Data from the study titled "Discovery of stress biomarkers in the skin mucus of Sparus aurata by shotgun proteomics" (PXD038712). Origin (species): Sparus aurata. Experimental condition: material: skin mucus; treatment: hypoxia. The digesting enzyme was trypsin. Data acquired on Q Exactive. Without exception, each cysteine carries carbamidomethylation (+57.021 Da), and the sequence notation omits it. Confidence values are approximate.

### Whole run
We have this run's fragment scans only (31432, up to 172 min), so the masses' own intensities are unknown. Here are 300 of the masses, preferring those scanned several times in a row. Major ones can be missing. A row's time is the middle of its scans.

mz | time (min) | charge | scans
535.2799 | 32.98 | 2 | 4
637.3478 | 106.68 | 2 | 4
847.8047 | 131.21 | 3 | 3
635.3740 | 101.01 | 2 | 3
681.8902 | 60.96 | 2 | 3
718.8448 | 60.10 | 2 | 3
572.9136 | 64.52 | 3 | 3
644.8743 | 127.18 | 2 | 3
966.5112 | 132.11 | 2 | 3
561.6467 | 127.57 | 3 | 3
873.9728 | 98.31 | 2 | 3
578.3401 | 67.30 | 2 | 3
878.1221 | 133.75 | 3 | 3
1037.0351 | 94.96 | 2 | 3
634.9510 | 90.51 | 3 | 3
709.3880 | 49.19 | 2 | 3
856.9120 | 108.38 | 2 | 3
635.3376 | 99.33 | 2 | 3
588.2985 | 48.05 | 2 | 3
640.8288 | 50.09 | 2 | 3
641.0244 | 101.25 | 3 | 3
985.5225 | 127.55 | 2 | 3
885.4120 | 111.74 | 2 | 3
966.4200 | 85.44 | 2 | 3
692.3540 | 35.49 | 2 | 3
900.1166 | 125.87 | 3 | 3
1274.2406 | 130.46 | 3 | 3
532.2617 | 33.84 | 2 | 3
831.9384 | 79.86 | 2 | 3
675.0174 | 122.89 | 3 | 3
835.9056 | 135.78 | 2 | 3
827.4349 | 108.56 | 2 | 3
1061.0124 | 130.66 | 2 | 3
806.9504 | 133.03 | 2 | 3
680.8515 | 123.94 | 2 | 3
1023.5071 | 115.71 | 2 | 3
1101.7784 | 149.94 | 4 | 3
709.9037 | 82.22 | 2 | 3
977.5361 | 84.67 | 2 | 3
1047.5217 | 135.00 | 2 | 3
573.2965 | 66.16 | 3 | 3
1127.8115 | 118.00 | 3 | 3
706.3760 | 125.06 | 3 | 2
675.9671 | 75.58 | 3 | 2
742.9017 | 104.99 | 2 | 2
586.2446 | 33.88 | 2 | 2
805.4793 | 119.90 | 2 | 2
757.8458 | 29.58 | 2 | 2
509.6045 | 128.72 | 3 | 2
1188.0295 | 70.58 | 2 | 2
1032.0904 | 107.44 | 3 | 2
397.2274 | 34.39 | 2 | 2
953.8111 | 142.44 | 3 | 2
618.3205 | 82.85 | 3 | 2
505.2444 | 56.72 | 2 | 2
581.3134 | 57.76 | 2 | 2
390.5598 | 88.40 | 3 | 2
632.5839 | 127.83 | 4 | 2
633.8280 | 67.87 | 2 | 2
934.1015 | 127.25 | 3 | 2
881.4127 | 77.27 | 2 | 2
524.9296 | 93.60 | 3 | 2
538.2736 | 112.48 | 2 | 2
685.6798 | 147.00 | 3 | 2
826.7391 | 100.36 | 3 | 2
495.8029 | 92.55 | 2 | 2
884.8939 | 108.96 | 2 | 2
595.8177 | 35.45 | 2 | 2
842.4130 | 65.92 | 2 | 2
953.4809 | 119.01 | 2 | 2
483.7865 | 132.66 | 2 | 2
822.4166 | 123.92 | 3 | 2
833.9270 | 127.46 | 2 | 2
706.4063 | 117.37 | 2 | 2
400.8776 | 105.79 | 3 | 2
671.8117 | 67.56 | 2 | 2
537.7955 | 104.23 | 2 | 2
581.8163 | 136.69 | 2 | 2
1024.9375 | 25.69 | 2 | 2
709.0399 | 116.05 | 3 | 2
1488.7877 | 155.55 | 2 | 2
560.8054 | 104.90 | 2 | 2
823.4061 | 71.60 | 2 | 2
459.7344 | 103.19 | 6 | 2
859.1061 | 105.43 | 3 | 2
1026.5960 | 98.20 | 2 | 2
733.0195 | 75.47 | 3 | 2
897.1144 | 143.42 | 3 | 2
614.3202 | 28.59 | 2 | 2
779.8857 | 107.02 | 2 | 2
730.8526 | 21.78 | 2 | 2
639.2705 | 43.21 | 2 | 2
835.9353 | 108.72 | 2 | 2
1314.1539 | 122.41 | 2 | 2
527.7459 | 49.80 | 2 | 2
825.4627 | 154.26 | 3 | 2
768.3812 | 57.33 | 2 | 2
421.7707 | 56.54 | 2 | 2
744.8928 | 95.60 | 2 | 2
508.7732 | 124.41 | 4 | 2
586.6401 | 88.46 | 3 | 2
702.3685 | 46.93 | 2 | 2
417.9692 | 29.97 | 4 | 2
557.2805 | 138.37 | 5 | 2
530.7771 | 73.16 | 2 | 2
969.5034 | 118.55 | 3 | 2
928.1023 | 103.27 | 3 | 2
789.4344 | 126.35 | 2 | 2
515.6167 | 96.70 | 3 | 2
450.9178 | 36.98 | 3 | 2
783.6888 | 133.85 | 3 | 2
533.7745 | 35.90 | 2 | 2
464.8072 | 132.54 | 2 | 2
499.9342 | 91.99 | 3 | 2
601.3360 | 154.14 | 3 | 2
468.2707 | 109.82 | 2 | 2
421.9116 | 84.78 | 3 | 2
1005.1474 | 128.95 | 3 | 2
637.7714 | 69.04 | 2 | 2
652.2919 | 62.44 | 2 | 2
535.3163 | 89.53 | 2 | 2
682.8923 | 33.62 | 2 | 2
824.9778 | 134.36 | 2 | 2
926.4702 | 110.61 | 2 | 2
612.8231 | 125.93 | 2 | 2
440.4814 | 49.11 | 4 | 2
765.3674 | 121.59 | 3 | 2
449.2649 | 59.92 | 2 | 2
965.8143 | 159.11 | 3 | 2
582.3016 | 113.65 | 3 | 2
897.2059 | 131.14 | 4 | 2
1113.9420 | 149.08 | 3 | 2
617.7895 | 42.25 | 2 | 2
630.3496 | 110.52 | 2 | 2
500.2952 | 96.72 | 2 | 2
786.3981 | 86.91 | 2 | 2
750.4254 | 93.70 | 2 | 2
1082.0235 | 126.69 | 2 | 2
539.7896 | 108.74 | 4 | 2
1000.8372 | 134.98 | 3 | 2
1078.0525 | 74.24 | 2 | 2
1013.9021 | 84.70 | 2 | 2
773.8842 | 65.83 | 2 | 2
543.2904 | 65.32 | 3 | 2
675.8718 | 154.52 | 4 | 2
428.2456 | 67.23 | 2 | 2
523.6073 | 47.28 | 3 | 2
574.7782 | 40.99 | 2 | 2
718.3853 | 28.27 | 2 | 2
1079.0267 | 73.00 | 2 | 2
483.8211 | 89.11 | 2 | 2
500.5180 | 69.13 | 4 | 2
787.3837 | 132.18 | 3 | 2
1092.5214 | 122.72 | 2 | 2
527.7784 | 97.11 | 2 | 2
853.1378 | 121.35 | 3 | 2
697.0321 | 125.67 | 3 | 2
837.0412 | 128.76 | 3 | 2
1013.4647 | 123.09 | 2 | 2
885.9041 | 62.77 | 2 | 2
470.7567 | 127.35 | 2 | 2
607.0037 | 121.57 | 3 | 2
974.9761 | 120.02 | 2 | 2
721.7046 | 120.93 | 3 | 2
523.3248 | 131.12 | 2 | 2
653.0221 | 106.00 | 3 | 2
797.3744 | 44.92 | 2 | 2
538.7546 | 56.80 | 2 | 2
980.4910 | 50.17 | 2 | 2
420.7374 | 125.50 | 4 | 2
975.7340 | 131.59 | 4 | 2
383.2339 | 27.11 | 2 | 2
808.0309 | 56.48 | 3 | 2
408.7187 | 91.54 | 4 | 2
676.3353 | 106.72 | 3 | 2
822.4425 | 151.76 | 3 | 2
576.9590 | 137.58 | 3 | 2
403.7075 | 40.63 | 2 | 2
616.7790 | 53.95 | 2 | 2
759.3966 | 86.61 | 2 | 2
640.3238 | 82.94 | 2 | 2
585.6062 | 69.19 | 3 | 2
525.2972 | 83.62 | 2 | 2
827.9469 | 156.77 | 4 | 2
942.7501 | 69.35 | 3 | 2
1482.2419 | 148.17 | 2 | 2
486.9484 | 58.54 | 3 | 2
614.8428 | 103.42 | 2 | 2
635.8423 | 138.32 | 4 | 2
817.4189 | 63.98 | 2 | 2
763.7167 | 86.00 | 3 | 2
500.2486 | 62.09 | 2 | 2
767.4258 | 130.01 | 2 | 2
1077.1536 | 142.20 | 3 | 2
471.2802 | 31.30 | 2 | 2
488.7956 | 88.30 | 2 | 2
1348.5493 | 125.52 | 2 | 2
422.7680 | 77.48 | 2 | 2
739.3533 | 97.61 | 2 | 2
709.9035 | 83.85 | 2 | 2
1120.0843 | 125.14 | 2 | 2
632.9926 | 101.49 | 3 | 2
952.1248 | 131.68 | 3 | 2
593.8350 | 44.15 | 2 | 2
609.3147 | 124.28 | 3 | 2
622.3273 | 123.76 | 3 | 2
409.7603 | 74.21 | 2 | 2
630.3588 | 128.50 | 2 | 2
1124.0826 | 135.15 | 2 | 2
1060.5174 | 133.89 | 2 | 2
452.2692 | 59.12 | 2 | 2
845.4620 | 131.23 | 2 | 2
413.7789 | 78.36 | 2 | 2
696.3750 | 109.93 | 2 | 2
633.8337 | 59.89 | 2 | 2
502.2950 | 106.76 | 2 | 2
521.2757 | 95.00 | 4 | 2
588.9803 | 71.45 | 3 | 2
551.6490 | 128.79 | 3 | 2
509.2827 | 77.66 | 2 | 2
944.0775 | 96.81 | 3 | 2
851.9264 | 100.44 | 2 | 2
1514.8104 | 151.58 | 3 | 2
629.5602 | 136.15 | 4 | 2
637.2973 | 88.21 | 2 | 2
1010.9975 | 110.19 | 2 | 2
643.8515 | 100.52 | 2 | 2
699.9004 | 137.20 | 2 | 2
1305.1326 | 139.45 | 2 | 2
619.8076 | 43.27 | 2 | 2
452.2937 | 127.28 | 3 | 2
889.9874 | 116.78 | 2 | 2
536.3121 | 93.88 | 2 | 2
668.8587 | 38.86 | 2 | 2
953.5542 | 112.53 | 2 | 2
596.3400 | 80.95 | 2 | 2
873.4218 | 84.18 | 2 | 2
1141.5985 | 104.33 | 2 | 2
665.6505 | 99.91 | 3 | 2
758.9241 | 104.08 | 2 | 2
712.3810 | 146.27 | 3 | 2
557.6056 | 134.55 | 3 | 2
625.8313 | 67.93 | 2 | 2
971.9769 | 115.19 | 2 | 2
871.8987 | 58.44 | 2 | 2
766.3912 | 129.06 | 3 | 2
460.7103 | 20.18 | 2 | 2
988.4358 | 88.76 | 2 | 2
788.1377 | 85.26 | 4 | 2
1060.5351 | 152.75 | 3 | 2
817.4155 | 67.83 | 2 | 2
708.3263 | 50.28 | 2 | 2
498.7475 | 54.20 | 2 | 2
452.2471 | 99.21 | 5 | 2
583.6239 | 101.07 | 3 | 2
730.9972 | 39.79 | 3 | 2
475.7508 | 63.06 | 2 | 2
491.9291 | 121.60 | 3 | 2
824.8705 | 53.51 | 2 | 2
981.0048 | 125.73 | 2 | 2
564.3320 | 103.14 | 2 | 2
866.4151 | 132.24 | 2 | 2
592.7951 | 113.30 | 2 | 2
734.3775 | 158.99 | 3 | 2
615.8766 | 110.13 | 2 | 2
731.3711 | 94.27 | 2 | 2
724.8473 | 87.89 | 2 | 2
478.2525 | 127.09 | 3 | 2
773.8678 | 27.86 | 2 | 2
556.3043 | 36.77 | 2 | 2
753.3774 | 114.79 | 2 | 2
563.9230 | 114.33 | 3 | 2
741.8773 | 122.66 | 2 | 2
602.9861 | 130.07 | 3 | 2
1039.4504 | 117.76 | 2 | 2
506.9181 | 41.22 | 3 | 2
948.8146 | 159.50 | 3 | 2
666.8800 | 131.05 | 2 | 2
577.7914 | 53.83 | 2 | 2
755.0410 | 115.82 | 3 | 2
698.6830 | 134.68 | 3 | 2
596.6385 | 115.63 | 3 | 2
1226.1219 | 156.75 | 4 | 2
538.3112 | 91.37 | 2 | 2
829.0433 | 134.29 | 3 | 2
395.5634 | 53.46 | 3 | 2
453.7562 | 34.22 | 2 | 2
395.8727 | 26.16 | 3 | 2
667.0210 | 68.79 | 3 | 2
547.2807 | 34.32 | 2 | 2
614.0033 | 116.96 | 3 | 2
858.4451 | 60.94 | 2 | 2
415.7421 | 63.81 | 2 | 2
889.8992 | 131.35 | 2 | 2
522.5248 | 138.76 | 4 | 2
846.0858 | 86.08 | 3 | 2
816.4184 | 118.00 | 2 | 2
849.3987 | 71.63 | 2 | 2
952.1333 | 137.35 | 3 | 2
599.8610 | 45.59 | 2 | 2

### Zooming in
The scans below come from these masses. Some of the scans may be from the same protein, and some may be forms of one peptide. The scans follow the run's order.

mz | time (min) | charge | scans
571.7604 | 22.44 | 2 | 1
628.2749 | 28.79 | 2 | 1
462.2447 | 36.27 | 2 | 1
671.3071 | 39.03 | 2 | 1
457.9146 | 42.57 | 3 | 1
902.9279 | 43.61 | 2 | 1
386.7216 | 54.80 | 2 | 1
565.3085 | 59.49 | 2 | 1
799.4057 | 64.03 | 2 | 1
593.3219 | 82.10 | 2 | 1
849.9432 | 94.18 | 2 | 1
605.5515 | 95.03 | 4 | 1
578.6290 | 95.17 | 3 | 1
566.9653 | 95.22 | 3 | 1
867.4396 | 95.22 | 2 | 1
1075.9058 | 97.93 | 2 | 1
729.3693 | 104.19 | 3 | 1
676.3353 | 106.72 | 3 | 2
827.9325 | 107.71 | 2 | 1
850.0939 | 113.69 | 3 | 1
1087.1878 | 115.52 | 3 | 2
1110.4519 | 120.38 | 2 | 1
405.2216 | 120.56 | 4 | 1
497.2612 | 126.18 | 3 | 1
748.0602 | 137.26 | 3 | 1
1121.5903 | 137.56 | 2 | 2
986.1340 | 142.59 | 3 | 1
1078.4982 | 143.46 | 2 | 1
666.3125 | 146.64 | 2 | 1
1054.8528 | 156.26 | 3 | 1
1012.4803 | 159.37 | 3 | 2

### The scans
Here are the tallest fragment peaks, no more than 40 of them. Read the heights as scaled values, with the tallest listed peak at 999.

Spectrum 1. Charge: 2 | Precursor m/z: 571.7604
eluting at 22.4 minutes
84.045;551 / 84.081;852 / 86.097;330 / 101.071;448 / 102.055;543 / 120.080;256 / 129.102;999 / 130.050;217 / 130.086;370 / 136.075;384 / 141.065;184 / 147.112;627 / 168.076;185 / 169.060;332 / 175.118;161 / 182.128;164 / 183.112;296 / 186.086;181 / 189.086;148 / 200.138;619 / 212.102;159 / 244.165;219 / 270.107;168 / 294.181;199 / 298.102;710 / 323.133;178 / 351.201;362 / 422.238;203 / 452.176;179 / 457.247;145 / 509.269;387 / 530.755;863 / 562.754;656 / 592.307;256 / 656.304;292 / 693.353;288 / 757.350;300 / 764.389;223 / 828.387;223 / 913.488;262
Possible sequences:
- QGEATM[+15.9949]SAGFK (confidence 0.99)
Source protein: AHNAK nucleoprotein (AHNAK, A0A671VWS5)
Assigned peaks: 84.045 immonium E-H2O; 84.081 immonium K-NH3; 101.071 a1; 102.055 immonium E; 120.080 immonium F; 129.102 y1-H2O; 130.086 y1-NH3; 147.112 y1; 168.076 b2-H2O; 169.060 b2-NH3; 186.086 b2; 294.181 y2; 298.102 b3-NH3; 351.201 y3; 422.238 y4; 509.269 y5; 562.754 p-H2O²⁺; 592.307 y6-CH4SO; 656.304 y6; 693.353 y7-CH4SO; 757.350 y7; 764.389 y8-CH4SO; 828.387 y8

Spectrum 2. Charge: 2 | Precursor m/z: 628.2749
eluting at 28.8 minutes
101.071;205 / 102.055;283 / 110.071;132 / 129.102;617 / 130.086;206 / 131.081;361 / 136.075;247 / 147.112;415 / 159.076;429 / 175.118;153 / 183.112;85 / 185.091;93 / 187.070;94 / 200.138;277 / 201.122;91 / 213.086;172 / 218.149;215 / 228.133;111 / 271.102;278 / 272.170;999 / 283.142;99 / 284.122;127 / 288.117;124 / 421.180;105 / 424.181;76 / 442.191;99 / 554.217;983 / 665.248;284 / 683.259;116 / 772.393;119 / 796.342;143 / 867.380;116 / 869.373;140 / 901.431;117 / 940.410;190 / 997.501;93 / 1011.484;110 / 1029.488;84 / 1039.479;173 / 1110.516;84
Possible sequences:
- SAETAIEPGEHD (confidence 0.99)
Source protein: Protein phosphatase 4, regulatory subunit 2a (LOC115585142, A0A671U4F3)
Assigned peaks: 102.055 immonium E; 110.071 immonium H; 131.081 a2; 159.076 b2; 271.102 y2; 284.122 int. EPG; 288.117 b3; 421.180 int. PGEH; 442.191 b5-H2O; 554.217 y5; 665.248 y6-H2O; 683.259 y6; 796.342 y7; 867.380 y8
Probably mixed in: YFTERGDAVAK, 2+, precursor 628.82. Ions: 147.112 y1; 218.149 y2; 869.373 b7; 940.410 b8; 1039.479 b9; 1110.516 b10

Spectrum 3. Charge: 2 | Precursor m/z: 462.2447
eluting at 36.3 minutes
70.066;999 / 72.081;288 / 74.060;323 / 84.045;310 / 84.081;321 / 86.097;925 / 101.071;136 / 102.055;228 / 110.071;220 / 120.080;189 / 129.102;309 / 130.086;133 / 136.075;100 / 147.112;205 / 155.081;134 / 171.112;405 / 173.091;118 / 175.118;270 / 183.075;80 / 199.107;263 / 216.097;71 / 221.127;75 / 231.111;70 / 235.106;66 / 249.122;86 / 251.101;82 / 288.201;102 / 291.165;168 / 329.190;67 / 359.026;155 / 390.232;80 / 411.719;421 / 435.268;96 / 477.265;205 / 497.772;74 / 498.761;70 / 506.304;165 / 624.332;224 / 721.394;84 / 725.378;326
Possible sequences:
- TPTFSVGSK (confidence 0.99)
Source protein: AHNAK nucleoprotein (AHNAK, A0A671VWS5)
Assigned peaks: 70.066 immonium P; 72.081 immonium V; 74.060 a1; 84.081 immonium K-NH3; 120.080 immonium F; 129.102 y1-H2O; 130.086 y1-NH3; 147.112 y1; 171.112 a2; 199.107 b2; 221.127 int. TF-CO; 231.111 int. TF-H2O; 235.106 int. FS; 249.122 int. TF; 291.165 y3; 390.232 y4; 411.719 y8²⁺; 477.265 y5; 624.332 y6; 725.378 y7

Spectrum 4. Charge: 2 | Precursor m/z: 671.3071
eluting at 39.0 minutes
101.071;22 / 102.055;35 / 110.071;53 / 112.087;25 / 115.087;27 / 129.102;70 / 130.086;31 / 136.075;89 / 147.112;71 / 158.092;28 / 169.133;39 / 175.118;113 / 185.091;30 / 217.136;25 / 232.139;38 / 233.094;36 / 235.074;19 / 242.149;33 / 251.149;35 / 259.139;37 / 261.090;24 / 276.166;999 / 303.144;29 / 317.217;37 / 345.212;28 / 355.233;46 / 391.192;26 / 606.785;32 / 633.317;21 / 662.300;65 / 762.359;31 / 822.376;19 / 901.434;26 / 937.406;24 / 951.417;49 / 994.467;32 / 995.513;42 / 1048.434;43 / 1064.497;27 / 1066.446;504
Possible sequences:
- EMYRELEDTR (confidence 0.99)
Source protein: Myosin-9 (MYH9, A0A671YF98)
Assigned peaks: 102.055 a1; 112.087 immonium R-NH3; 136.075 immonium Y; 158.092 y1-NH3; 175.118 y1; 233.094 a2; 259.139 y2-NH3; 261.090 b2; 276.166 y2; 391.192 y3; 606.785 y9²⁺; 633.317 y5; 662.300 p-H2O²⁺; 762.359 y6; 822.376 b6; 901.434 y7-NH3; 951.417 b7; 1048.434 b8-H2O; 1064.497 y8-NH3; 1066.446 b8

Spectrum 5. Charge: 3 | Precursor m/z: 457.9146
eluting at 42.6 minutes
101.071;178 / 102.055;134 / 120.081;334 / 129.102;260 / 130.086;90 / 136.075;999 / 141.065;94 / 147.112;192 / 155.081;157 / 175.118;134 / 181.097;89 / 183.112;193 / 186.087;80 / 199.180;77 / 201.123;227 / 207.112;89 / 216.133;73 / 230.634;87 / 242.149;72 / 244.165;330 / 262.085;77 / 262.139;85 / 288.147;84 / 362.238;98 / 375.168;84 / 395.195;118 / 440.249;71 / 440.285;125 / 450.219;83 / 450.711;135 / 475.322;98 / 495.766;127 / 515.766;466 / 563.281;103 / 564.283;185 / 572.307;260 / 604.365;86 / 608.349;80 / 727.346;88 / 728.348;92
Possible sequences:
- EVILQVDDERR (confidence 0.99)
Source protein: Myosin-9 (MYH9, A0A671YF98)
Assigned peaks: 101.071 immonium Q; 102.055 a1; 175.118 y1; 201.123 a2; 230.634 y3²⁺; 288.147 y4²⁺; 395.195 y6²⁺; 450.219 y7-H2O²⁺; 450.711 y7-NH3²⁺; 515.766 y8²⁺; 572.307 y9²⁺

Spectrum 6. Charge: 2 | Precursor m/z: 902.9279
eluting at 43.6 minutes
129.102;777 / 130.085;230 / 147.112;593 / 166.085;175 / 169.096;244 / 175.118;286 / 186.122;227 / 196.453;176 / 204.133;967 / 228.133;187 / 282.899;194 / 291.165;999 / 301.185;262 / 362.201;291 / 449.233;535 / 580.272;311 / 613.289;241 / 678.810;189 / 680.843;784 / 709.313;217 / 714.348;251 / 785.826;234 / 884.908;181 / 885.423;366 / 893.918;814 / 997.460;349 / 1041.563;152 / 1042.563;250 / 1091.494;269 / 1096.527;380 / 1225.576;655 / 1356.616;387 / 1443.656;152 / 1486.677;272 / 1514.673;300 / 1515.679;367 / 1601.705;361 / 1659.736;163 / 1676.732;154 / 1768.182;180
Possible sequences:
- GGSAGDLRGPEVEMSASGK (confidence 0.99)
Source protein: AHNAK nucleoprotein (AHNAK, A0A671VWS5)
Assigned peaks: 129.102 y1-H2O; 130.085 y1-NH3; 147.112 y1; 186.122 y2-H2O; 204.133 y2; 291.165 y3; 362.201 y4; 449.233 y5; 580.272 y6; 613.289 b13²⁺; 678.810 b14²⁺; 680.843 y13²⁺; 709.313 y7; 714.348 b8; 893.918 p-H2O²⁺; 997.460 b11; 1091.494 y11; 1096.527 b12; 1225.576 b13; 1356.616 b14; 1443.656 b15; 1486.677 a16; 1514.673 b16; 1515.679 b16 isotope; 1601.705 b17

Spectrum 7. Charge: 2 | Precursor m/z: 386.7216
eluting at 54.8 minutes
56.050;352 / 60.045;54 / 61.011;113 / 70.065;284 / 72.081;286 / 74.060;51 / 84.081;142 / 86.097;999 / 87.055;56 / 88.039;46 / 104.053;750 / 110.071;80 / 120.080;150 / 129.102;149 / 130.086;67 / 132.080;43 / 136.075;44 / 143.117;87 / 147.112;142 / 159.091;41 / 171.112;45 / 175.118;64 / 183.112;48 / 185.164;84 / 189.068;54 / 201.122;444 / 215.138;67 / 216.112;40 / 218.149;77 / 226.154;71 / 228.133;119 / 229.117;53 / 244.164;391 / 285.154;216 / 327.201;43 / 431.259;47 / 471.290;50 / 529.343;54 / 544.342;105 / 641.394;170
Possible sequences:
- MGINLPK (confidence 0.99)
Source protein: AHNAK nucleoprotein (AHNAK, A0A671VWS5)
Assigned peaks: 70.065 immonium P; 84.081 immonium K-NH3; 86.097 immonium L/I; 87.055 immonium N; 104.053 immonium M; 129.102 y1-H2O; 130.086 y1-NH3; 143.117 int. GI-CO; 147.112 y1; 171.112 int. GI; 189.068 b2; 226.154 y2-H2O; 228.133 int. IN; 244.164 y2; 285.154 int. GIN; 471.290 y4; 641.394 y6

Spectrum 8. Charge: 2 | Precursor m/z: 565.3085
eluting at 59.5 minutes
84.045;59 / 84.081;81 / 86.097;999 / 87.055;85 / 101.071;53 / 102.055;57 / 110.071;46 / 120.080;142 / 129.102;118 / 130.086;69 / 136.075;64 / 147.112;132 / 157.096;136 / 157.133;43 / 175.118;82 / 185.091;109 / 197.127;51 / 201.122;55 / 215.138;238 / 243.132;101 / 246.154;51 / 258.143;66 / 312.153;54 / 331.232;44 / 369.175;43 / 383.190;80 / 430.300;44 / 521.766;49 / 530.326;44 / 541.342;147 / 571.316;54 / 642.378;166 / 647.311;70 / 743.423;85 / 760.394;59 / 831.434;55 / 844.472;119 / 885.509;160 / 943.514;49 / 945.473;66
Possible sequences:
- GDITTPDVAIK (confidence 0.99)
Source protein: AHNAK nucleoprotein (AHNAK, A0A671VWS5)
Assigned peaks: 84.081 immonium K-NH3; 86.097 immonium L/I; 129.102 y1-H2O; 130.086 y1-NH3; 147.112 y1; 197.127 int. IT-H2O; 215.138 int. IT; 258.143 a3; 312.153 int. PDV; 331.232 y3; 369.175 b4-H2O; 383.190 int. PDVA; 430.300 y4; 642.378 y6; 743.423 y7; 844.472 y8

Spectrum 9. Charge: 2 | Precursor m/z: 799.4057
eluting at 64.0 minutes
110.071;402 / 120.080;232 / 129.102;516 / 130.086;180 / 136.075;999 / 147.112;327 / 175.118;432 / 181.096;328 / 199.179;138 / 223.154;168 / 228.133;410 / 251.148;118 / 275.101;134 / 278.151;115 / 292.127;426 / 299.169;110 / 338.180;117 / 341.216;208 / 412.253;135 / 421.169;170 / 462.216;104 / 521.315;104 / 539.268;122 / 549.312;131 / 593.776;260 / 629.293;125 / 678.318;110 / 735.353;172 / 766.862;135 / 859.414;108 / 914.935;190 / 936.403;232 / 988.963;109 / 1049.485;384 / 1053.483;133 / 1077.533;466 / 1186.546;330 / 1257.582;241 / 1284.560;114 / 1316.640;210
Possible sequences:
- AGVLAHLEEERDMK (confidence 0.99)
Source protein: Myosin-9 (MYH9, A0A671YF98)
Assigned peaks: 110.071 immonium H; 129.102 y1-H2O; 130.086 y1-NH3; 147.112 y1; 228.133 b3; 278.151 y2; 341.216 b4; 412.253 b5; 521.315 a6; 549.312 b6; 593.776 y9²⁺; 629.293 y10²⁺; 678.318 y5; 936.403 y7; 1049.485 y8; 1186.546 y9; 1257.582 y10

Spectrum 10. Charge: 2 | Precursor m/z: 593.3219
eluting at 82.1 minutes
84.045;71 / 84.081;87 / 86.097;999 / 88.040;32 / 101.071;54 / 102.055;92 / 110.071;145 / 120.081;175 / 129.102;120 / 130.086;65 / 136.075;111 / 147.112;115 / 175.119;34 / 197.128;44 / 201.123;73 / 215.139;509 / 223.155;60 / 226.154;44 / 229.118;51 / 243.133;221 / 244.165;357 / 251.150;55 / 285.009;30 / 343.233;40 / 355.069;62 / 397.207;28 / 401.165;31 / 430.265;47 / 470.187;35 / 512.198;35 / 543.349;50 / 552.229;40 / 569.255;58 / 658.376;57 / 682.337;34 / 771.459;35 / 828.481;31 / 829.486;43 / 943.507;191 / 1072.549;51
Possible sequences:
- LEGDLDLSVPK (confidence 0.98)
Source protein: AHNAK nucleoprotein (AHNAK, A0A671VWS5)
Assigned peaks: 84.045 immonium E-H2O; 84.081 immonium K-NH3; 86.097 immonium L/I; 88.040 immonium D; 102.055 immonium E; 129.102 y1-H2O; 130.086 y1-NH3; 147.112 y1; 197.128 int. VP; 201.123 int. LS; 215.139 a2; 226.154 y2-H2O; 229.118 int. DL; 243.133 b2; 244.165 y2; 343.233 y3; 401.165 int. GDLD; 430.265 y4; 543.349 y5; 658.376 y6; 771.459 y7; 943.507 y9; 1072.549 y10

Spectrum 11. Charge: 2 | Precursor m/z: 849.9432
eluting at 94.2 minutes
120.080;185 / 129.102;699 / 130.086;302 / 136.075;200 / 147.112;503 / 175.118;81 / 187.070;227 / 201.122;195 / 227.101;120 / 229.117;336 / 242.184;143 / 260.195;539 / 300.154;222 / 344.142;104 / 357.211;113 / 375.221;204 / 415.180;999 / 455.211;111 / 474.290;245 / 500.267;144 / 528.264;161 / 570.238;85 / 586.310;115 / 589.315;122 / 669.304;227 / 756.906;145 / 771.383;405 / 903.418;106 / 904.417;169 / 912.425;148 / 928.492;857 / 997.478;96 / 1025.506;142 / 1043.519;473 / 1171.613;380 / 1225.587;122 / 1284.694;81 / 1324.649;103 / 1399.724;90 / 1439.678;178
Possible sequences:
- ADIDIKDPELDVDIK (confidence 0.99)
Source protein: AHNAK nucleoprotein (AHNAK, A0A671VWS5)
Assigned peaks: 129.102 y1-H2O; 130.086 y1-NH3; 147.112 y1; 187.070 b2; 201.122 int. DI-CO; 227.101 int. PE; 229.117 int. DI; 242.184 y2-H2O; 260.195 y2; 300.154 b3; 344.142 int. DID; 357.211 y3-H2O; 375.221 y3; 415.180 b4; 455.211 int. DPEL; 474.290 y4; 500.267 a5; 528.264 b5; 586.310 y10²⁺; 589.315 y5; 669.304 int. PELDVD; 756.906 y13²⁺; 771.383 b7; 928.492 y8; 997.478 b9; 1025.506 y9-H2O; 1043.519 y9; 1171.613 y10; 1225.587 b11; 1284.694 y11; 1324.649 b12; 1399.724 y12; 1439.678 b13

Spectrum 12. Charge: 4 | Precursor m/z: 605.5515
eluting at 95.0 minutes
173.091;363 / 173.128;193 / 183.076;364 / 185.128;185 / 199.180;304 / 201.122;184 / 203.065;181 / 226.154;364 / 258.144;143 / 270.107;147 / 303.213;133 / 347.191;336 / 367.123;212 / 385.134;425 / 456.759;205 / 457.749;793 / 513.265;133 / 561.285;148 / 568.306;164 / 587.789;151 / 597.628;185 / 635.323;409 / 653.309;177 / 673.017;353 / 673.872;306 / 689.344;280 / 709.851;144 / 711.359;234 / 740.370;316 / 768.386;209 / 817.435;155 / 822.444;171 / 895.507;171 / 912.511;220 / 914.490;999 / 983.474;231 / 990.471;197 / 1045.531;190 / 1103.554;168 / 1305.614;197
Possible sequences:
- EASDLLRSELMMEPKQVDAEK (confidence 0.99)
Source protein: EF-hand domain-containing protein (A0A671W847)
Assigned peaks: 173.091 a2; 183.076 b2-H2O; 203.065 int. SD; 226.154 int. PK; 258.144 y2-H2O; 270.107 b3-H2O; 347.191 y3; 385.134 b4-H2O; 457.749 y8²⁺; 513.265 y9-H2O²⁺; 561.285 y5; 568.306 int. PKQVD; 587.789 y10²⁺; 597.628 y15³⁺; 635.323 y16³⁺; 653.309 y11²⁺; 673.017 y17³⁺; 689.344 y6; 709.851 y12²⁺; 711.359 y18³⁺; 740.370 y19³⁺; 768.386 b7-NH3; 817.435 y7; 914.490 y8; 983.474 b9-H2O; 1305.614 y11

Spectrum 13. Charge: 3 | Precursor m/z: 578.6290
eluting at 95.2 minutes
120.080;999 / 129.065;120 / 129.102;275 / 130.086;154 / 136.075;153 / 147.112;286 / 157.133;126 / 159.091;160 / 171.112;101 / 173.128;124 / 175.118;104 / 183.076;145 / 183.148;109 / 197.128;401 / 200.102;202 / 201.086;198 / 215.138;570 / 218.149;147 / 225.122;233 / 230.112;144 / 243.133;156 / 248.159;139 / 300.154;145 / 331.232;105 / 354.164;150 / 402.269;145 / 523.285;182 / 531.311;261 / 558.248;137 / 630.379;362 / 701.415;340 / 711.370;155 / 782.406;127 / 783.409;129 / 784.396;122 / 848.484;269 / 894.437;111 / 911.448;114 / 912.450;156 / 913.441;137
Possible sequences:
- AQTQEQAEFAVEALAK (confidence 0.99)
Source protein: Myosin-9 (MYH9, A0A671YF98)
Assigned peaks: 120.080 immonium F; 129.102 y1-H2O; 130.086 y1-NH3; 147.112 y1; 171.112 int. AV; 183.076 b2-NH3; 200.102 b2; 201.086 int. AE; 218.149 y2; 230.112 int. QT; 300.154 int. AVE; 331.232 y3; 402.269 y4; 531.311 y5; 558.248 b5; 630.379 y6; 701.415 y7; 848.484 y8

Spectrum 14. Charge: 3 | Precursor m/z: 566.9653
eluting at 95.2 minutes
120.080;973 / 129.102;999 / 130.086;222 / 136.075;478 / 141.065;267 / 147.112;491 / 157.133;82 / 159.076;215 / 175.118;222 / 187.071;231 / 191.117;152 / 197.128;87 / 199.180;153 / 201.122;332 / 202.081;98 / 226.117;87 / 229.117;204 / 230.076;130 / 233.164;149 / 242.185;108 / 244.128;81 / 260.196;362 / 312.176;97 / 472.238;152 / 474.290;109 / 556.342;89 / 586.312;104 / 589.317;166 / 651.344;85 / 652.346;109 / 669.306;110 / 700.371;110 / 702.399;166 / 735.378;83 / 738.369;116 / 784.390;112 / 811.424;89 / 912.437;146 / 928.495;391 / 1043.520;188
The same neutral mass as scan 11, at another charge. The peaks in common include scan 11's b2, y1, y2, y4, y5, y8, y9 and y10²⁺.
Possible sequences:
- ADIDIKDPELDVDIK (confidence 0.99)
Source protein: AHNAK nucleoprotein (AHNAK, A0A671VWS5)
Assigned peaks: 129.102 y1-H2O; 130.086 y1-NH3; 147.112 y1; 159.076 a2; 187.071 b2; 242.185 y2-H2O; 260.196 y2; 472.238 int. DIKD; 474.290 y4; 586.312 y10²⁺; 589.317 y5; 669.306 int. PELDVD; 700.371 y12²⁺; 702.399 y6; 928.495 y8; 1043.520 y9

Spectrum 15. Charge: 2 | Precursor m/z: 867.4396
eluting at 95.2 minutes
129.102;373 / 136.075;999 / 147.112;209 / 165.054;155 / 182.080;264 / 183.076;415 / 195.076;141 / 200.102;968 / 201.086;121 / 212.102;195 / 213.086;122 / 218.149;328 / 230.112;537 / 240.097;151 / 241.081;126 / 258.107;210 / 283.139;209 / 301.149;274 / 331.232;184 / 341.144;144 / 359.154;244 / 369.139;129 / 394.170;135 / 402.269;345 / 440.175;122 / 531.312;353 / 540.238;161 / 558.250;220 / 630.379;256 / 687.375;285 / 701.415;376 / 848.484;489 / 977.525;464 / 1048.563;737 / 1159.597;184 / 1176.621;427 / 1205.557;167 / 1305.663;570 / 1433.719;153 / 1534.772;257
The same neutral mass as scan 13, in a different charge state and at about the same time. Shared peaks include scan 13's y1, y2, y3, y4, y5, y6, y7 and y8.
Possible sequences:
- AQTQEQAEFAVEALAK (confidence 0.99)
Source protein: Myosin-9 (MYH9, A0A671YF98)
Assigned peaks: 129.102 y1-H2O; 147.112 y1; 183.076 b2-NH3; 200.102 b2; 201.086 int. AE; 212.102 int. QT-H2O; 218.149 y2; 230.112 int. QT; 240.097 int. QE-H2O; 258.107 int. QE; 283.139 b3-H2O; 301.149 b3; 331.232 y3; 341.144 int. TQE-H2O; 359.154 int. TQE; 402.269 y4; 531.312 y5; 540.238 b5-H2O; 558.250 b5; 630.379 y6; 701.415 y7; 848.484 y8; 977.525 y9; 1048.563 y10; 1159.597 y11-NH3; 1176.621 y11; 1305.663 y12; 1433.719 y13; 1534.772 y14

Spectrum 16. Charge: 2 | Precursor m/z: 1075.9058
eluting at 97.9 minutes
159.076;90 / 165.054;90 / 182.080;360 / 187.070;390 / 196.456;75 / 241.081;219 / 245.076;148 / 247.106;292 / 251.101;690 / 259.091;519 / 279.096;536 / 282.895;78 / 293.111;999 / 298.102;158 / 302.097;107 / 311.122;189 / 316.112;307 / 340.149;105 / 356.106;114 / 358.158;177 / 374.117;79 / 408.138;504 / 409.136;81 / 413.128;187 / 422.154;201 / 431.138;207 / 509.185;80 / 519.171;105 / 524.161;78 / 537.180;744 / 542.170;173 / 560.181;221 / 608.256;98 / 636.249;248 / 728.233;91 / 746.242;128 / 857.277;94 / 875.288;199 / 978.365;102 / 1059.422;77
Possible sequences:
- DYEEVGTDSVGEEDEGEEY (confidence 0.90)
Source protein: a variant or close relative of Tubulin alpha 4b (LOC115585223, A0A671UXR6)
Assigned peaks: 159.076 int. GT; 182.080 y1; 187.070 int. GE; 241.081 int. EE-H2O; 245.076 int. ED; 251.101 a2; 259.091 int. EE; 279.096 b2; 293.111 y2-H2O; 298.102 int. GEE-H2O; 302.097 int. DEG; 311.122 y2; 316.112 int. GEE; 340.149 int. EEV-H2O; 356.106 int. EED-H2O; 358.158 int. EEV; 374.117 int. EED; 408.138 b3; 422.154 y3-H2O; 431.138 int. GEED; 509.185 a4; 519.171 b4-H2O; 537.180 b4; 608.256 a5; 636.249 b5; 978.365 b9-H2O

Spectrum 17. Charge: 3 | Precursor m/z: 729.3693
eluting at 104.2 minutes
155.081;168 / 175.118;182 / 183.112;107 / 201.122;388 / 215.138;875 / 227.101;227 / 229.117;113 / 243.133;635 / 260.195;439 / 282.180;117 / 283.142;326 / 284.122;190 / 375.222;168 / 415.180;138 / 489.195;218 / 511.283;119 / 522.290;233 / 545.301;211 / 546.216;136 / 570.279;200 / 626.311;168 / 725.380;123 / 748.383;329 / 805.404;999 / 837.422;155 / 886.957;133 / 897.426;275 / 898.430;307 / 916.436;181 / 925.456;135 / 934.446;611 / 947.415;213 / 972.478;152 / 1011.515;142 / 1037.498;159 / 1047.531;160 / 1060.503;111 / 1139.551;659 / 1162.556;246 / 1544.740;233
Possible sequences:
- IEGDVKGPEVDIEGPEFDIK (confidence 0.99)
Source protein: AHNAK nucleoprotein (AHNAK, A0A671VWS5)
Assigned peaks: 155.081 int. GP; 201.122 int. EV-CO; 215.138 a2; 227.101 int. PE; 229.117 int. EV; 243.133 b2; 260.195 y2; 284.122 int. GPE; 375.222 y3; 415.180 b4; 489.195 int. PEFD; 522.290 y4; 570.279 b11²⁺; 748.383 y6; 805.404 y7; 897.426 b17-H2O²⁺; 916.436 y8-H2O; 925.456 b9; 934.446 y8; 972.478 y18²⁺; 1047.531 y9; 1139.551 b11; 1162.556 y10; 1544.740 y14

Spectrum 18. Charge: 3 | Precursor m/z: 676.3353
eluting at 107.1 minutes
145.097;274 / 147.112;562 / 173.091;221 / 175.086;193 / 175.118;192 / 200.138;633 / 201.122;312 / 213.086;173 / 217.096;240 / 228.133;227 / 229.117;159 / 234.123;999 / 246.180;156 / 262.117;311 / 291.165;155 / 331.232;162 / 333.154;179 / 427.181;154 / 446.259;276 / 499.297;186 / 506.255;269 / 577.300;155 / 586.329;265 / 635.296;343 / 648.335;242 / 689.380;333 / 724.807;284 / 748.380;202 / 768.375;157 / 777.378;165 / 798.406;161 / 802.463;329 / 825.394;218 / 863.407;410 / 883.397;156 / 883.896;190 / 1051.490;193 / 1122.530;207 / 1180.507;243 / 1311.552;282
Possible sequences:
- VPDVDIEGPEIDIESQSGK (confidence 0.99)
Source protein: AHNAK nucleoprotein (AHNAK, A0A671VWS5)
Assigned peaks: 147.112 y1; 291.165 y3; 427.181 int. PDVD; 506.255 y5; 635.296 y6; 748.380 y7; 768.375 b7; 825.394 b8; 863.407 y8; 1051.490 b10
Probably mixed in: NFAFVHMSNSDEAMDAIK, 3+, precursor 676.30. Ions: 262.117 b2; 331.232 y3; 333.154 b3; 446.259 y4; 577.300 y5; 648.335 y6; 777.378 y7; 1180.507 y11; 1311.552 y12

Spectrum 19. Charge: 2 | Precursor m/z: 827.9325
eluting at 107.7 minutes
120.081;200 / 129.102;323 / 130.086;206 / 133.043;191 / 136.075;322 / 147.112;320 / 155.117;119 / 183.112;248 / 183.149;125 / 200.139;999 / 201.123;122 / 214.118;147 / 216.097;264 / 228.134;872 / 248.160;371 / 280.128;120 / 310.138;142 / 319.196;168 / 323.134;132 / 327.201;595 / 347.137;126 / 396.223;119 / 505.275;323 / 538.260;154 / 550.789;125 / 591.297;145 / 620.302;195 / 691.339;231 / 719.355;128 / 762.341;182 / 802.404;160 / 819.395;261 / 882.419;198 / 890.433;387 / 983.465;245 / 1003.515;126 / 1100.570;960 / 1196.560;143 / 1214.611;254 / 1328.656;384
Possible sequences:
- NLVNNPLAQADWATK (confidence 0.99)
Source protein: Myosin-9 (MYH9, A0A671YF98)
Assigned peaks: 129.102 y1-H2O; 130.086 y1-NH3; 147.112 y1; 200.139 a2; 214.118 int. VN; 228.134 b2; 248.160 y2; 319.196 y3; 327.201 b3; 396.223 int. NPLA; 505.275 y4; 538.260 b5-NH3; 550.789 y10²⁺; 620.302 y5; 691.339 y6; 819.395 y7; 890.433 y8; 1003.515 y9; 1100.570 y10; 1214.611 y11; 1328.656 y12

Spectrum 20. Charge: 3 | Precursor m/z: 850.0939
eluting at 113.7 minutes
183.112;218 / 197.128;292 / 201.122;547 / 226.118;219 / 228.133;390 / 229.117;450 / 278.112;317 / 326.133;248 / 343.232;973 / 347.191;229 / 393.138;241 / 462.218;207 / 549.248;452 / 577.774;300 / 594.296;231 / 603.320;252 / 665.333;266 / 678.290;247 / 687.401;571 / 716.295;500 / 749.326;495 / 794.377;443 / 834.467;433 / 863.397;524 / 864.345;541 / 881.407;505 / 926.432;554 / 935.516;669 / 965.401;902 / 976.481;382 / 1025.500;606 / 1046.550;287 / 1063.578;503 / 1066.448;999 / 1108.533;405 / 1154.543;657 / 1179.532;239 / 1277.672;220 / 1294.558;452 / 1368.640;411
Possible sequences:
- VQSHAAAESINYDVQTFGSSLPVK (confidence 0.99)
Source protein: Nuclear pore complex protein Nup133 (NUP133, A0A671TQ87)
Assigned peaks: 183.112 int. SI-H2O; 197.128 int. PV; 201.122 int. SI; 228.133 b2; 278.112 int. NY; 343.232 y3; 393.138 int. NYD; 594.296 b6; 665.333 b7; 687.401 y7; 794.377 b8; 834.467 y8; 863.397 b9-H2O; 881.407 b9; 935.516 y9; 976.481 b10-H2O; 1046.550 y10-NH3; 1063.578 y10; 1108.533 b11; 1277.672 y12

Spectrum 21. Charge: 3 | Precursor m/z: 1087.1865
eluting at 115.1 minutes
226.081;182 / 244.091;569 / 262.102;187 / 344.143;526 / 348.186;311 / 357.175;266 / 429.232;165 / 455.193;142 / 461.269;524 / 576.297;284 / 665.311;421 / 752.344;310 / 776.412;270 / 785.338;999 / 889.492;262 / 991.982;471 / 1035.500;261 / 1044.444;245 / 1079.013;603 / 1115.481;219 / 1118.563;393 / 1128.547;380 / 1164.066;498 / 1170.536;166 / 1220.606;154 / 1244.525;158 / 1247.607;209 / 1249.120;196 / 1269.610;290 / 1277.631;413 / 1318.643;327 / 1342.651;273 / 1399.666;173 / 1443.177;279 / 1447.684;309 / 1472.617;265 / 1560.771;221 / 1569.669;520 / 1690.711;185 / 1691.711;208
Possible sequences:
- SSSLSDEGGLAVSSPSTHLEAEGGDISLDLGGSK (confidence 0.99)
Source protein: AHNAK nucleoprotein (AHNAK, A0A671VWS5)
Assigned peaks: 244.091 b3-H2O; 262.102 b3; 348.186 y4; 357.175 b4-H2O; 429.232 int. DISL; 461.269 y5; 576.297 y6; 776.412 y8; 889.492 y9; 991.982 y20²⁺; 1035.500 y21²⁺; 1079.013 y22²⁺; 1118.563 y12; 1128.547 y23²⁺; 1164.066 y24²⁺; 1220.606 y25²⁺; 1247.607 y13; 1249.120 y26²⁺; 1277.631 y27²⁺; 1318.643 y14; 1399.666 y29²⁺; 1443.177 y30²⁺; 1447.684 y15; 1560.771 y16
Probably mixed in: IDDIYGDQHLVCTCPPMEAYESPYEEK, 3+, precursor 1087.13. Ions: 344.143 b3; 665.311 y5; 752.344 y6; 1044.444 y8; 1115.481 y9; 1170.536 b10; 1244.525 y10; 1269.610 b11; 1472.617 y12; 1569.669 y13; 1690.711 b14

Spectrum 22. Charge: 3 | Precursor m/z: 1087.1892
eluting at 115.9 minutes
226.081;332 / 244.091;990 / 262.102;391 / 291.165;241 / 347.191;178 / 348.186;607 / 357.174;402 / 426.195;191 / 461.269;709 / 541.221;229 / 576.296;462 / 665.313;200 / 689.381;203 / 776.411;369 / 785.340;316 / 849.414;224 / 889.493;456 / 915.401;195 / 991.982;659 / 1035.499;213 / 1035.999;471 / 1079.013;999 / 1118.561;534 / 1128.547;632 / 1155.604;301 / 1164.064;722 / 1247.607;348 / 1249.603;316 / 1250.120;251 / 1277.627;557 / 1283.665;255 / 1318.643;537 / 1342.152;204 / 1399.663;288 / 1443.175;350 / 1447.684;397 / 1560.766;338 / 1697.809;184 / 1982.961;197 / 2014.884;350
The same precursor as scan 21. Recurring here: that scan's y20²⁺, y21²⁺, y22²⁺, y23²⁺, y24²⁺, y27²⁺, y29²⁺ and y30²⁺.
Possible sequences:
- SSSLSDEGGLAVSSPSTHLEAEGGDISLDLGGSK (confidence 0.99)
Source protein: AHNAK nucleoprotein (AHNAK, A0A671VWS5)
Assigned peaks: 244.091 b3-H2O; 262.102 b3; 291.165 y3; 348.186 y4; 357.174 b4-H2O; 461.269 y5; 576.296 y6; 689.381 y7; 776.411 y8; 849.414 y17²⁺; 889.493 y9; 915.401 b10-H2O; 991.982 y20²⁺; 1035.499 y21²⁺; 1035.999 y21²⁺ isotope; 1079.013 y22²⁺; 1118.561 y12; 1128.547 y23²⁺; 1164.064 y24²⁺; 1247.607 y13; 1277.627 y27²⁺; 1318.643 y14; 1342.152 y28²⁺; 1399.663 y29²⁺; 1443.175 y30²⁺; 1447.684 y15; 1560.766 y16; 1982.961 y20

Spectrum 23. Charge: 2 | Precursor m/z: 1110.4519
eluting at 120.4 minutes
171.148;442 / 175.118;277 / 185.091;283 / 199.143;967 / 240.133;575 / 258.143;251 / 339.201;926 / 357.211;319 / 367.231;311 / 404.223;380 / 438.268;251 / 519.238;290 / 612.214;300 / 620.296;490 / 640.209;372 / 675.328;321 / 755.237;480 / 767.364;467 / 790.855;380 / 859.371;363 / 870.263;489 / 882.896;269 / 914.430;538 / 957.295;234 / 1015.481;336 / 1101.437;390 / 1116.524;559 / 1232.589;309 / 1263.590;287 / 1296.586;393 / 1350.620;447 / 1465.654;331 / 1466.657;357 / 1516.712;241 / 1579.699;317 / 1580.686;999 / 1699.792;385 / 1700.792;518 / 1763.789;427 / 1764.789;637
Possible sequences:
- [-17.0265]-QSGSCHDDSFTTFFSETGAR (confidence 0.99)
Source protein: a variant or close relative of Tubulin alpha 4b (LOC115585223, A0A671UXR6)
Assigned peaks: 175.118 y1; 404.223 y4; 612.214 a6; 620.296 y6; 640.209 b6; 755.237 b7; 767.364 y7; 859.371 y15²⁺; 870.263 b8; 914.430 y8; 957.295 b9; 1015.481 y9; 1101.437 p-H2O²⁺; 1116.524 y10; 1263.590 y11; 1350.620 y12; 1465.654 y13; 1466.657 y13 isotope; 1580.686 y14
Probably mixed in: VVVSAPSPDAPMFVM[+15.9949]GVNEEK, 2+, precursor 1110.05. Ions: 199.143 b2; 519.238 y4; 675.328 y6; 1296.586 y11; 1579.699 y14; 1763.789 y16

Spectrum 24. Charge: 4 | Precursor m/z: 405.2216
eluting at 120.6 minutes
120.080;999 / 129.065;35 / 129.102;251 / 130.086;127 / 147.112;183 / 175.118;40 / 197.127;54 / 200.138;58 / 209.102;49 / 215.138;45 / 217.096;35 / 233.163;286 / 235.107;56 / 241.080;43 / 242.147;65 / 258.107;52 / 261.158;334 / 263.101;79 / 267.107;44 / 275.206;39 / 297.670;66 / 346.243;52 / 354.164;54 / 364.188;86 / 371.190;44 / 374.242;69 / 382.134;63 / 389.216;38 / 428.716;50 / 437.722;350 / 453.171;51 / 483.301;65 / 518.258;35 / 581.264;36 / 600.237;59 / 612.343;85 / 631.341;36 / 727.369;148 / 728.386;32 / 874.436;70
Possible sequences:
- IFLQEIFDEHAKK (confidence 0.99)
Source protein: EF-hand domain-containing protein (A0A671W847)
Assigned peaks: 120.080 immonium F; 129.102 y1-H2O; 130.086 y1-NH3; 147.112 y1; 200.138 int. AK; 209.102 int. HA; 233.163 a2; 235.107 int. FD-CO; 242.147 int. LQ; 258.107 int. QE; 261.158 b2; 263.101 int. FD; 267.107 int. EH; 275.206 y2; 297.670 y5-H2O²⁺; 346.243 y3; 364.188 y6²⁺; 371.190 int. LQE; 374.242 b3; 382.134 int. DEH; 389.216 int. FLQ; 428.716 y7-H2O²⁺; 437.722 y7²⁺; 453.171 int. DEHA; 483.301 y4; 518.258 int. FLQE; 612.343 y5; 631.341 b5; 727.369 y6; 874.436 y7

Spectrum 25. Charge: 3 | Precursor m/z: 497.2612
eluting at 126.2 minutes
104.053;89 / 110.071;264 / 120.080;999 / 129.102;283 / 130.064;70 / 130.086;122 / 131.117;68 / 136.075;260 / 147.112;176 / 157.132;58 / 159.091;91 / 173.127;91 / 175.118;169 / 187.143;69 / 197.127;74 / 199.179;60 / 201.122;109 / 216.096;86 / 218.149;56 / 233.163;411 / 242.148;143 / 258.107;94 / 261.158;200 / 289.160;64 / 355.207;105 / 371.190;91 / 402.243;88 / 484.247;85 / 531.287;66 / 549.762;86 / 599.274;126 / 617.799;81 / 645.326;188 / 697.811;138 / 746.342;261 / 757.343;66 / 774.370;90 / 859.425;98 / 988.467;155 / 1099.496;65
Compared with scan 24, the neutral mass is about 128.10 Da lighter. The peaks in common include scan 24's b2 and y1. Moved by the same mass: that scan's y3 to 218.149 (y2 here), y4 to 355.207 (y3 here), y5 to 484.247 (y4 here), y6 to 599.274 (y5 here), y7 to 746.342 (y6 here).
Possible sequences:
- IFLQEIFDEHAK (confidence 0.99)
Source protein: EF-hand domain-containing protein (A0A671W847)
Assigned peaks: 110.071 immonium H; 120.080 immonium F; 129.102 y1-H2O; 130.086 y1-NH3; 147.112 y1; 201.122 y2-NH3; 218.149 y2; 233.163 a2; 242.148 int. LQ; 258.107 int. QE; 261.158 b2; 355.207 y3; 371.190 int. LQE; 484.247 y4; 549.762 y9-H2O²⁺; 599.274 y5; 746.342 y6; 859.425 y7; 988.467 y8; 1099.496 y9-NH3

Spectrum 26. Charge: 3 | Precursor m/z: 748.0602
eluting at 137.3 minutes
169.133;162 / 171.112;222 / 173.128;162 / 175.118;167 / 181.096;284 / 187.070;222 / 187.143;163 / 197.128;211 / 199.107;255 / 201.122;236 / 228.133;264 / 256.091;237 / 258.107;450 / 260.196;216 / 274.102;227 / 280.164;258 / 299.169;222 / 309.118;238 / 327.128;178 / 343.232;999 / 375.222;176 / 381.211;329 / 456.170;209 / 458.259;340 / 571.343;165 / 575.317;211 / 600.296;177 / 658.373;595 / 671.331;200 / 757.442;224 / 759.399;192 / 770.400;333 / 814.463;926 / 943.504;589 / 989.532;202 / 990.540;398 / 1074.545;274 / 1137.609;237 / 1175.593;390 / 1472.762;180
Possible sequences:
- GTDVNIAVPTVTMEGVSIDPVK (confidence 0.99)
Source protein: AHNAK nucleoprotein (AHNAK, A0A671VWS5)
Assigned peaks: 169.133 int. VP-CO; 171.112 int. AV; 173.128 int. TV-CO; 181.096 int. PT-H2O; 187.070 int. EG; 197.128 int. VP; 199.107 int. PT; 201.122 int. TV; 228.133 int. NI; 256.091 b3-H2O; 274.102 b3; 299.169 int. NIA; 343.232 y3; 458.259 y4; 571.343 y5; 600.296 b6; 658.373 y6; 671.331 b7; 757.442 y7; 770.400 b8; 814.463 y8; 943.504 y9; 1074.545 y10; 1175.593 y11; 1472.762 y14

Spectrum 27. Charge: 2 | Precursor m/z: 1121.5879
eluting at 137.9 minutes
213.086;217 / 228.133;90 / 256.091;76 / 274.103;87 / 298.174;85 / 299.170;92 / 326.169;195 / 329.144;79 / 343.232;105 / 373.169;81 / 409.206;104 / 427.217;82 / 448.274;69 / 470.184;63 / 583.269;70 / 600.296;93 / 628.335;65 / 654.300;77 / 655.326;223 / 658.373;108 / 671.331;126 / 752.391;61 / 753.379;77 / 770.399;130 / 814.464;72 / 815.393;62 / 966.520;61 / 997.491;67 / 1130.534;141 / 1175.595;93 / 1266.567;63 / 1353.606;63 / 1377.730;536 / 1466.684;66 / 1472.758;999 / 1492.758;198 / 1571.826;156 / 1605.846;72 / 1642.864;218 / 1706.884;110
The same neutral mass as scan 26, in a different charge state. Recurring here: that scan's b6, b7, b8, y3, y6, y8, y11 and y14.
Possible sequences:
- GTDVNIAVPTVTMEGVSIDPVK (confidence 0.90)
Source protein: AHNAK nucleoprotein (AHNAK, A0A671VWS5)
Assigned peaks: 213.086 int. DP; 228.133 int. NI; 256.091 b3-H2O; 274.103 b3; 298.174 int. VPT; 299.170 int. NIA; 326.169 int. IDP; 329.144 int. DVN; 343.232 y3; 373.169 b4; 470.184 b5-NH3; 583.269 b6-NH3; 600.296 b6; 654.300 b7-NH3; 658.373 y6; 671.331 b7; 752.391 b8-H2O; 753.379 b8-NH3; 770.399 b8; 814.464 y8; 1175.595 y11; 1472.758 y14; 1571.826 y15; 1642.864 y16

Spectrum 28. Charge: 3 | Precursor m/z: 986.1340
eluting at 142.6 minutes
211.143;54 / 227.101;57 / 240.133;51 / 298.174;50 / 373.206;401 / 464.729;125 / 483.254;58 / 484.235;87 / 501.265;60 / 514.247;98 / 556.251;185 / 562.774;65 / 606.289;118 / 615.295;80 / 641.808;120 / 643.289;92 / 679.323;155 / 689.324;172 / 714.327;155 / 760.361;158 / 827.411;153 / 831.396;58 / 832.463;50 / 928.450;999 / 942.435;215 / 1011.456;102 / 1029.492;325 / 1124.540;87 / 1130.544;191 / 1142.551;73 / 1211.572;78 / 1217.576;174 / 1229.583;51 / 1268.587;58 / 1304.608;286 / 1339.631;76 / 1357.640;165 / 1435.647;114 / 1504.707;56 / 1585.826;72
Possible sequences:
- PLSTDEALDSLSAGFM[+15.9949]SSTTPAAGMQPEK as its M+1 isotope (confidence 0.90)
Source protein: Calpastatin (cast, A0A671UB68)
Assigned peaks: 211.143 b2; 227.101 int. PE; 240.133 int. PAA; 298.174 b3; 373.206 y3; 464.729 y9²⁺; 483.254 y4-H2O; 484.235 y4-NH3; 501.265 y4; 514.247 b5; 556.251 int. PAAGMQ; 615.295 a6; 643.289 b6; 689.324 y6; 714.327 b7; 760.361 y7; 827.411 b8; 831.396 y8; 928.450 y9; 942.435 b9; 1011.456 b10-H2O; 1029.492 y10; 1124.540 b11-H2O; 1130.544 y11; 1142.551 b11; 1211.572 b12-H2O; 1217.576 y12; 1229.583 b12; 1304.608 y13; 1339.631 b14-H2O; 1357.640 b14; 1504.707 b15

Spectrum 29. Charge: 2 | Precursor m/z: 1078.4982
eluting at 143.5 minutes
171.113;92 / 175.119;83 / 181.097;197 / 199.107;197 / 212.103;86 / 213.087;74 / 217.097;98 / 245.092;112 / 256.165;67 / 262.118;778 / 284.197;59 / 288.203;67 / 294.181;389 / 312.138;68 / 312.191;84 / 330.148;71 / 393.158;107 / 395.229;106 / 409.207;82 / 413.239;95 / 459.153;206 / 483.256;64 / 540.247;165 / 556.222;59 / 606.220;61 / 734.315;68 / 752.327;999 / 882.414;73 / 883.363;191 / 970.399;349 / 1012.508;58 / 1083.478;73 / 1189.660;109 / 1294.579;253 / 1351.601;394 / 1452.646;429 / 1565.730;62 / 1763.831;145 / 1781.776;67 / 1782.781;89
Possible sequences:
- FNMPTITGPNISMPDMDFK (confidence 0.99)
Source protein: AHNAK nucleoprotein (AHNAK, A0A671VWS5)
Assigned peaks: 171.113 int. PT-CO; 181.097 int. PT-H2O; 199.107 int. PT; 212.103 int. PN; 213.087 int. PD; 245.092 b2-NH3; 262.118 b2; 294.181 y2; 312.138 int. MPT-H2O; 312.191 int. PTI; 330.148 int. MPT; 393.158 b3; 409.207 y3; 413.239 int. PTIT; 459.153 int. PDMD; 540.247 y4; 606.220 int. PDMDF; 734.315 y6-H2O; 752.327 y6; 882.414 y16²⁺; 883.363 y7; 970.399 y8; 1083.478 y9; 1294.579 y11; 1351.601 y12; 1452.646 y13; 1565.730 y14; 1763.831 y16

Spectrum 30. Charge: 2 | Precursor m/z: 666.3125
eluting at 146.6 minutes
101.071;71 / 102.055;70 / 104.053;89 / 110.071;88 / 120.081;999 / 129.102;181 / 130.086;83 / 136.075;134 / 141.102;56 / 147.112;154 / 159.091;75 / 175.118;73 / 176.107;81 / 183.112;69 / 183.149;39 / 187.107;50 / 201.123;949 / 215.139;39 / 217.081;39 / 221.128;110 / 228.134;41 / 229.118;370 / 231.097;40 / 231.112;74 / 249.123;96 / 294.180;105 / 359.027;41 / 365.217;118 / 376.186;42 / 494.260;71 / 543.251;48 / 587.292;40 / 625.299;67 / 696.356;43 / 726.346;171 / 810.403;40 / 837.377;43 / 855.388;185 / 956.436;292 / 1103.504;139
Possible sequences:
- DLFTETMEAFK (confidence 0.99)
Source protein: Myosin-9 (MYH9, A0A671YF98)
Assigned peaks: 102.055 immonium E; 104.053 immonium M; 120.081 immonium F; 129.102 y1-H2O; 130.086 y1-NH3; 147.112 y1; 201.123 a2; 221.128 int. FT-CO; 229.118 b2; 231.097 int. TE; 231.112 int. FT-H2O; 249.123 int. FT; 294.180 y2; 365.217 y3; 376.186 b3; 494.260 y4; 543.251 y9-H2O²⁺; 625.299 y5; 726.346 y6; 837.377 y7-H2O; 855.388 y7; 956.436 y8; 1103.504 y9

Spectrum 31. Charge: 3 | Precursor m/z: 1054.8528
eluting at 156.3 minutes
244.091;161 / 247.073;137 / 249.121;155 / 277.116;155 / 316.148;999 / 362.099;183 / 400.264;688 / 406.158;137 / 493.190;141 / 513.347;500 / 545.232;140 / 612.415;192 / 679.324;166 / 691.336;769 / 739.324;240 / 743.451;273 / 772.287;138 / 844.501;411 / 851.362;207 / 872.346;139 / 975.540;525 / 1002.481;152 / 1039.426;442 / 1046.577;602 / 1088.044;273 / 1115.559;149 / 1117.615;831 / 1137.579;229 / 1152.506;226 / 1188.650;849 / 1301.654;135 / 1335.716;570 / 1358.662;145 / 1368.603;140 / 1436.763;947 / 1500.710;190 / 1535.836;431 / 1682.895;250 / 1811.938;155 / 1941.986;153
Possible sequences:
- SLDMDGNGVVSFEEFVTFAAAMTMVLPRK (confidence 0.99)
Source protein: EF-hand domain-containing protein (A0A671W847)
Assigned peaks: 247.073 int. DM; 249.121 int. TF; 277.116 int. FE; 316.148 b3; 362.099 int. DMD; 400.264 y3; 406.158 int. FEE; 493.190 int. SFEE; 513.347 y4; 612.415 y5; 743.451 y6; 772.287 b8-H2O; 844.501 y7; 872.346 b9-NH3; 975.540 y8; 1046.577 y9; 1088.044 y19²⁺; 1117.615 y10; 1137.579 y20²⁺; 1188.650 y11; 1335.716 y12; 1358.662 y25²⁺; 1436.763 y13; 1535.836 y14; 1682.895 y15; 1811.938 y16

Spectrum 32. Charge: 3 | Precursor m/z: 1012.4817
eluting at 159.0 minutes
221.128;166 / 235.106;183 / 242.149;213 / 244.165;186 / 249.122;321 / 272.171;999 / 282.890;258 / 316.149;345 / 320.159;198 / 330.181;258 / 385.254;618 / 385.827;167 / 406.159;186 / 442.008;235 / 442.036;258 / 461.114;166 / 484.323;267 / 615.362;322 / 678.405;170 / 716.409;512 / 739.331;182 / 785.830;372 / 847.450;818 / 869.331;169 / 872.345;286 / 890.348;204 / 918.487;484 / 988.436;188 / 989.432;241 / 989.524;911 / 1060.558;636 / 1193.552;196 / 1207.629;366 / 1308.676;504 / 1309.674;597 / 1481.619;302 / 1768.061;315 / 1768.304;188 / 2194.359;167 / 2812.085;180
Possible sequences:
- SLDMDGN[+0.9840]GVVSFEEFVTFAAAMTMVLPR (confidence 0.90)
Source protein: EF-hand domain-containing protein (A0A671W847)
Assigned peaks: 221.128 int. TF-CO; 235.106 int. SF; 249.122 int. TF; 272.171 y2; 316.149 b3; 320.159 int. TFA; 385.254 y3; 406.159 int. FEE; 484.323 y4; 615.362 y5; 716.409 y6; 847.450 y7; 872.345 b9-H2O; 890.348 b9; 918.487 y8; 989.524 y9; 1060.558 y10; 1207.629 y11; 1308.676 y12; 1309.674 y12 isotope

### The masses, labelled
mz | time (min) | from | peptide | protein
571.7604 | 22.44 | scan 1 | QGEATM[+15.9949]SAGFK | AHNAK
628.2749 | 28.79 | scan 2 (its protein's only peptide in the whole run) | SAETAIEPGEHD | Protein phosphatase 4, regulatory subunit 2a (A0A671U4F3) (rests on one peptide)
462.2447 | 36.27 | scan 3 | TPTFSVGSK | AHNAK
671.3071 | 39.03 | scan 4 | EMYRELEDTR | MYH9
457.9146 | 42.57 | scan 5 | EVILQVDDERR | MYH9
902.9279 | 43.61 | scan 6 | GGSAGDLRGPEVEMSASGK | AHNAK
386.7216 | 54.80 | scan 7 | MGINLPK | AHNAK
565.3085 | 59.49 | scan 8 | GDITTPDVAIK | AHNAK
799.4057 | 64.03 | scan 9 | AGVLAHLEEERDMK | MYH9
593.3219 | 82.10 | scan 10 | LEGDLDLSVPK | AHNAK
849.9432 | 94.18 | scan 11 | ADIDIKDPELDVDIK | AHNAK
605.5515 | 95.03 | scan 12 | EASDLLRSELMMEPKQVDAEK | EF-hand domain-containing protein (A0A671W847)
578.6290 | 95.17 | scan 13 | AQTQEQAEFAVEALAK | MYH9
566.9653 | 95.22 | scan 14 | ADIDIKDPELDVDIK | AHNAK
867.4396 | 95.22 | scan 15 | AQTQEQAEFAVEALAK | MYH9
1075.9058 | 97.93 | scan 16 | DYEEVGTDSVGEEDEGEEY | a variant or close relative of Tubulin alpha 4b (A0A671UXR6)
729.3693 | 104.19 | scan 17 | IEGDVKGPEVDIEGPEFDIK | AHNAK
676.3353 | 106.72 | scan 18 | VPDVDIEGPEIDIESQSGK | AHNAK
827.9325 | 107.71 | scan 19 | NLVNNPLAQADWATK | MYH9
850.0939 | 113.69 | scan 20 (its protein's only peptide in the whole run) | VQSHAAAESINYDVQTFGSSLPVK | NUP133 (rests on one peptide)
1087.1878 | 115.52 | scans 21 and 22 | SSSLSDEGGLAVSSPSTHLEAEGGDISLDLGGSK | AHNAK
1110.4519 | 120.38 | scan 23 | [-17.0265]-QSGSCHDDSFTTFFSETGAR | a variant or close relative of Tubulin alpha 4b (A0A671UXR6)
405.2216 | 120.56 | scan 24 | IFLQEIFDEHAKK | EF-hand domain-containing protein (A0A671W847)
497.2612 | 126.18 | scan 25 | IFLQEIFDEHAK | EF-hand domain-containing protein (A0A671W847)
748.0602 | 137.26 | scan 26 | GTDVNIAVPTVTMEGVSIDPVK | AHNAK
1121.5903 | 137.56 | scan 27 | GTDVNIAVPTVTMEGVSIDPVK | AHNAK
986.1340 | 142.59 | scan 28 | PLSTDEALDSLSAGFM[+15.9949]SSTTPAAGMQPEK as its M+1 isotope | cast
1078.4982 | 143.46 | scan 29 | FNMPTITGPNISMPDMDFK | AHNAK
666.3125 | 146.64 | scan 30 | DLFTETMEAFK | MYH9
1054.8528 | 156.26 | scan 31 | SLDMDGNGVVSFEEFVTFAAAMTMVLPRK | EF-hand domain-containing protein (A0A671W847)
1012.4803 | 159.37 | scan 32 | SLDMDGN[+0.9840]GVVSFEEFVTFAAAMTMVLPR | EF-hand domain-containing protein (A0A671W847)

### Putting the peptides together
- Scans 1, 3, 6, 7, 8, 10, 11, 14, 17, 18, 21, 22, 26, 27 and 29: 12 peptides of AHNAK nucleoprotein (AHNAK, A0A671VWS5). These scans cover residues 4543-4562, 4960-4978, 4984-5002, 5888-5898, 5953-5967, 6015-6025, 6043-6049, 6085-6106, 6135-6143, 6287-6297, 6410-6428 and 6472-6505 of its 6582 residues.
- Scans 4, 5, 9, 13, 15, 19 and 30: 6 peptides of Myosin-9 (MYH9, A0A671YF98). These scans cover residues 13-27, 318-328, 405-420, 774-787, 1653-1662 and 1850-1860 of its 1961 residues.
- Scans 12, 24, 25, 31 and 32: 5 peptides of EF-hand domain-containing protein (A0A671W847). These scans cover residues 9-21, 32-52 and 56-84 of its 88 residues.
- Scans 16 and 23: 2 peptides of Tubulin alpha 4b (LOC115585223, A0A671UXR6) or of its close relatives.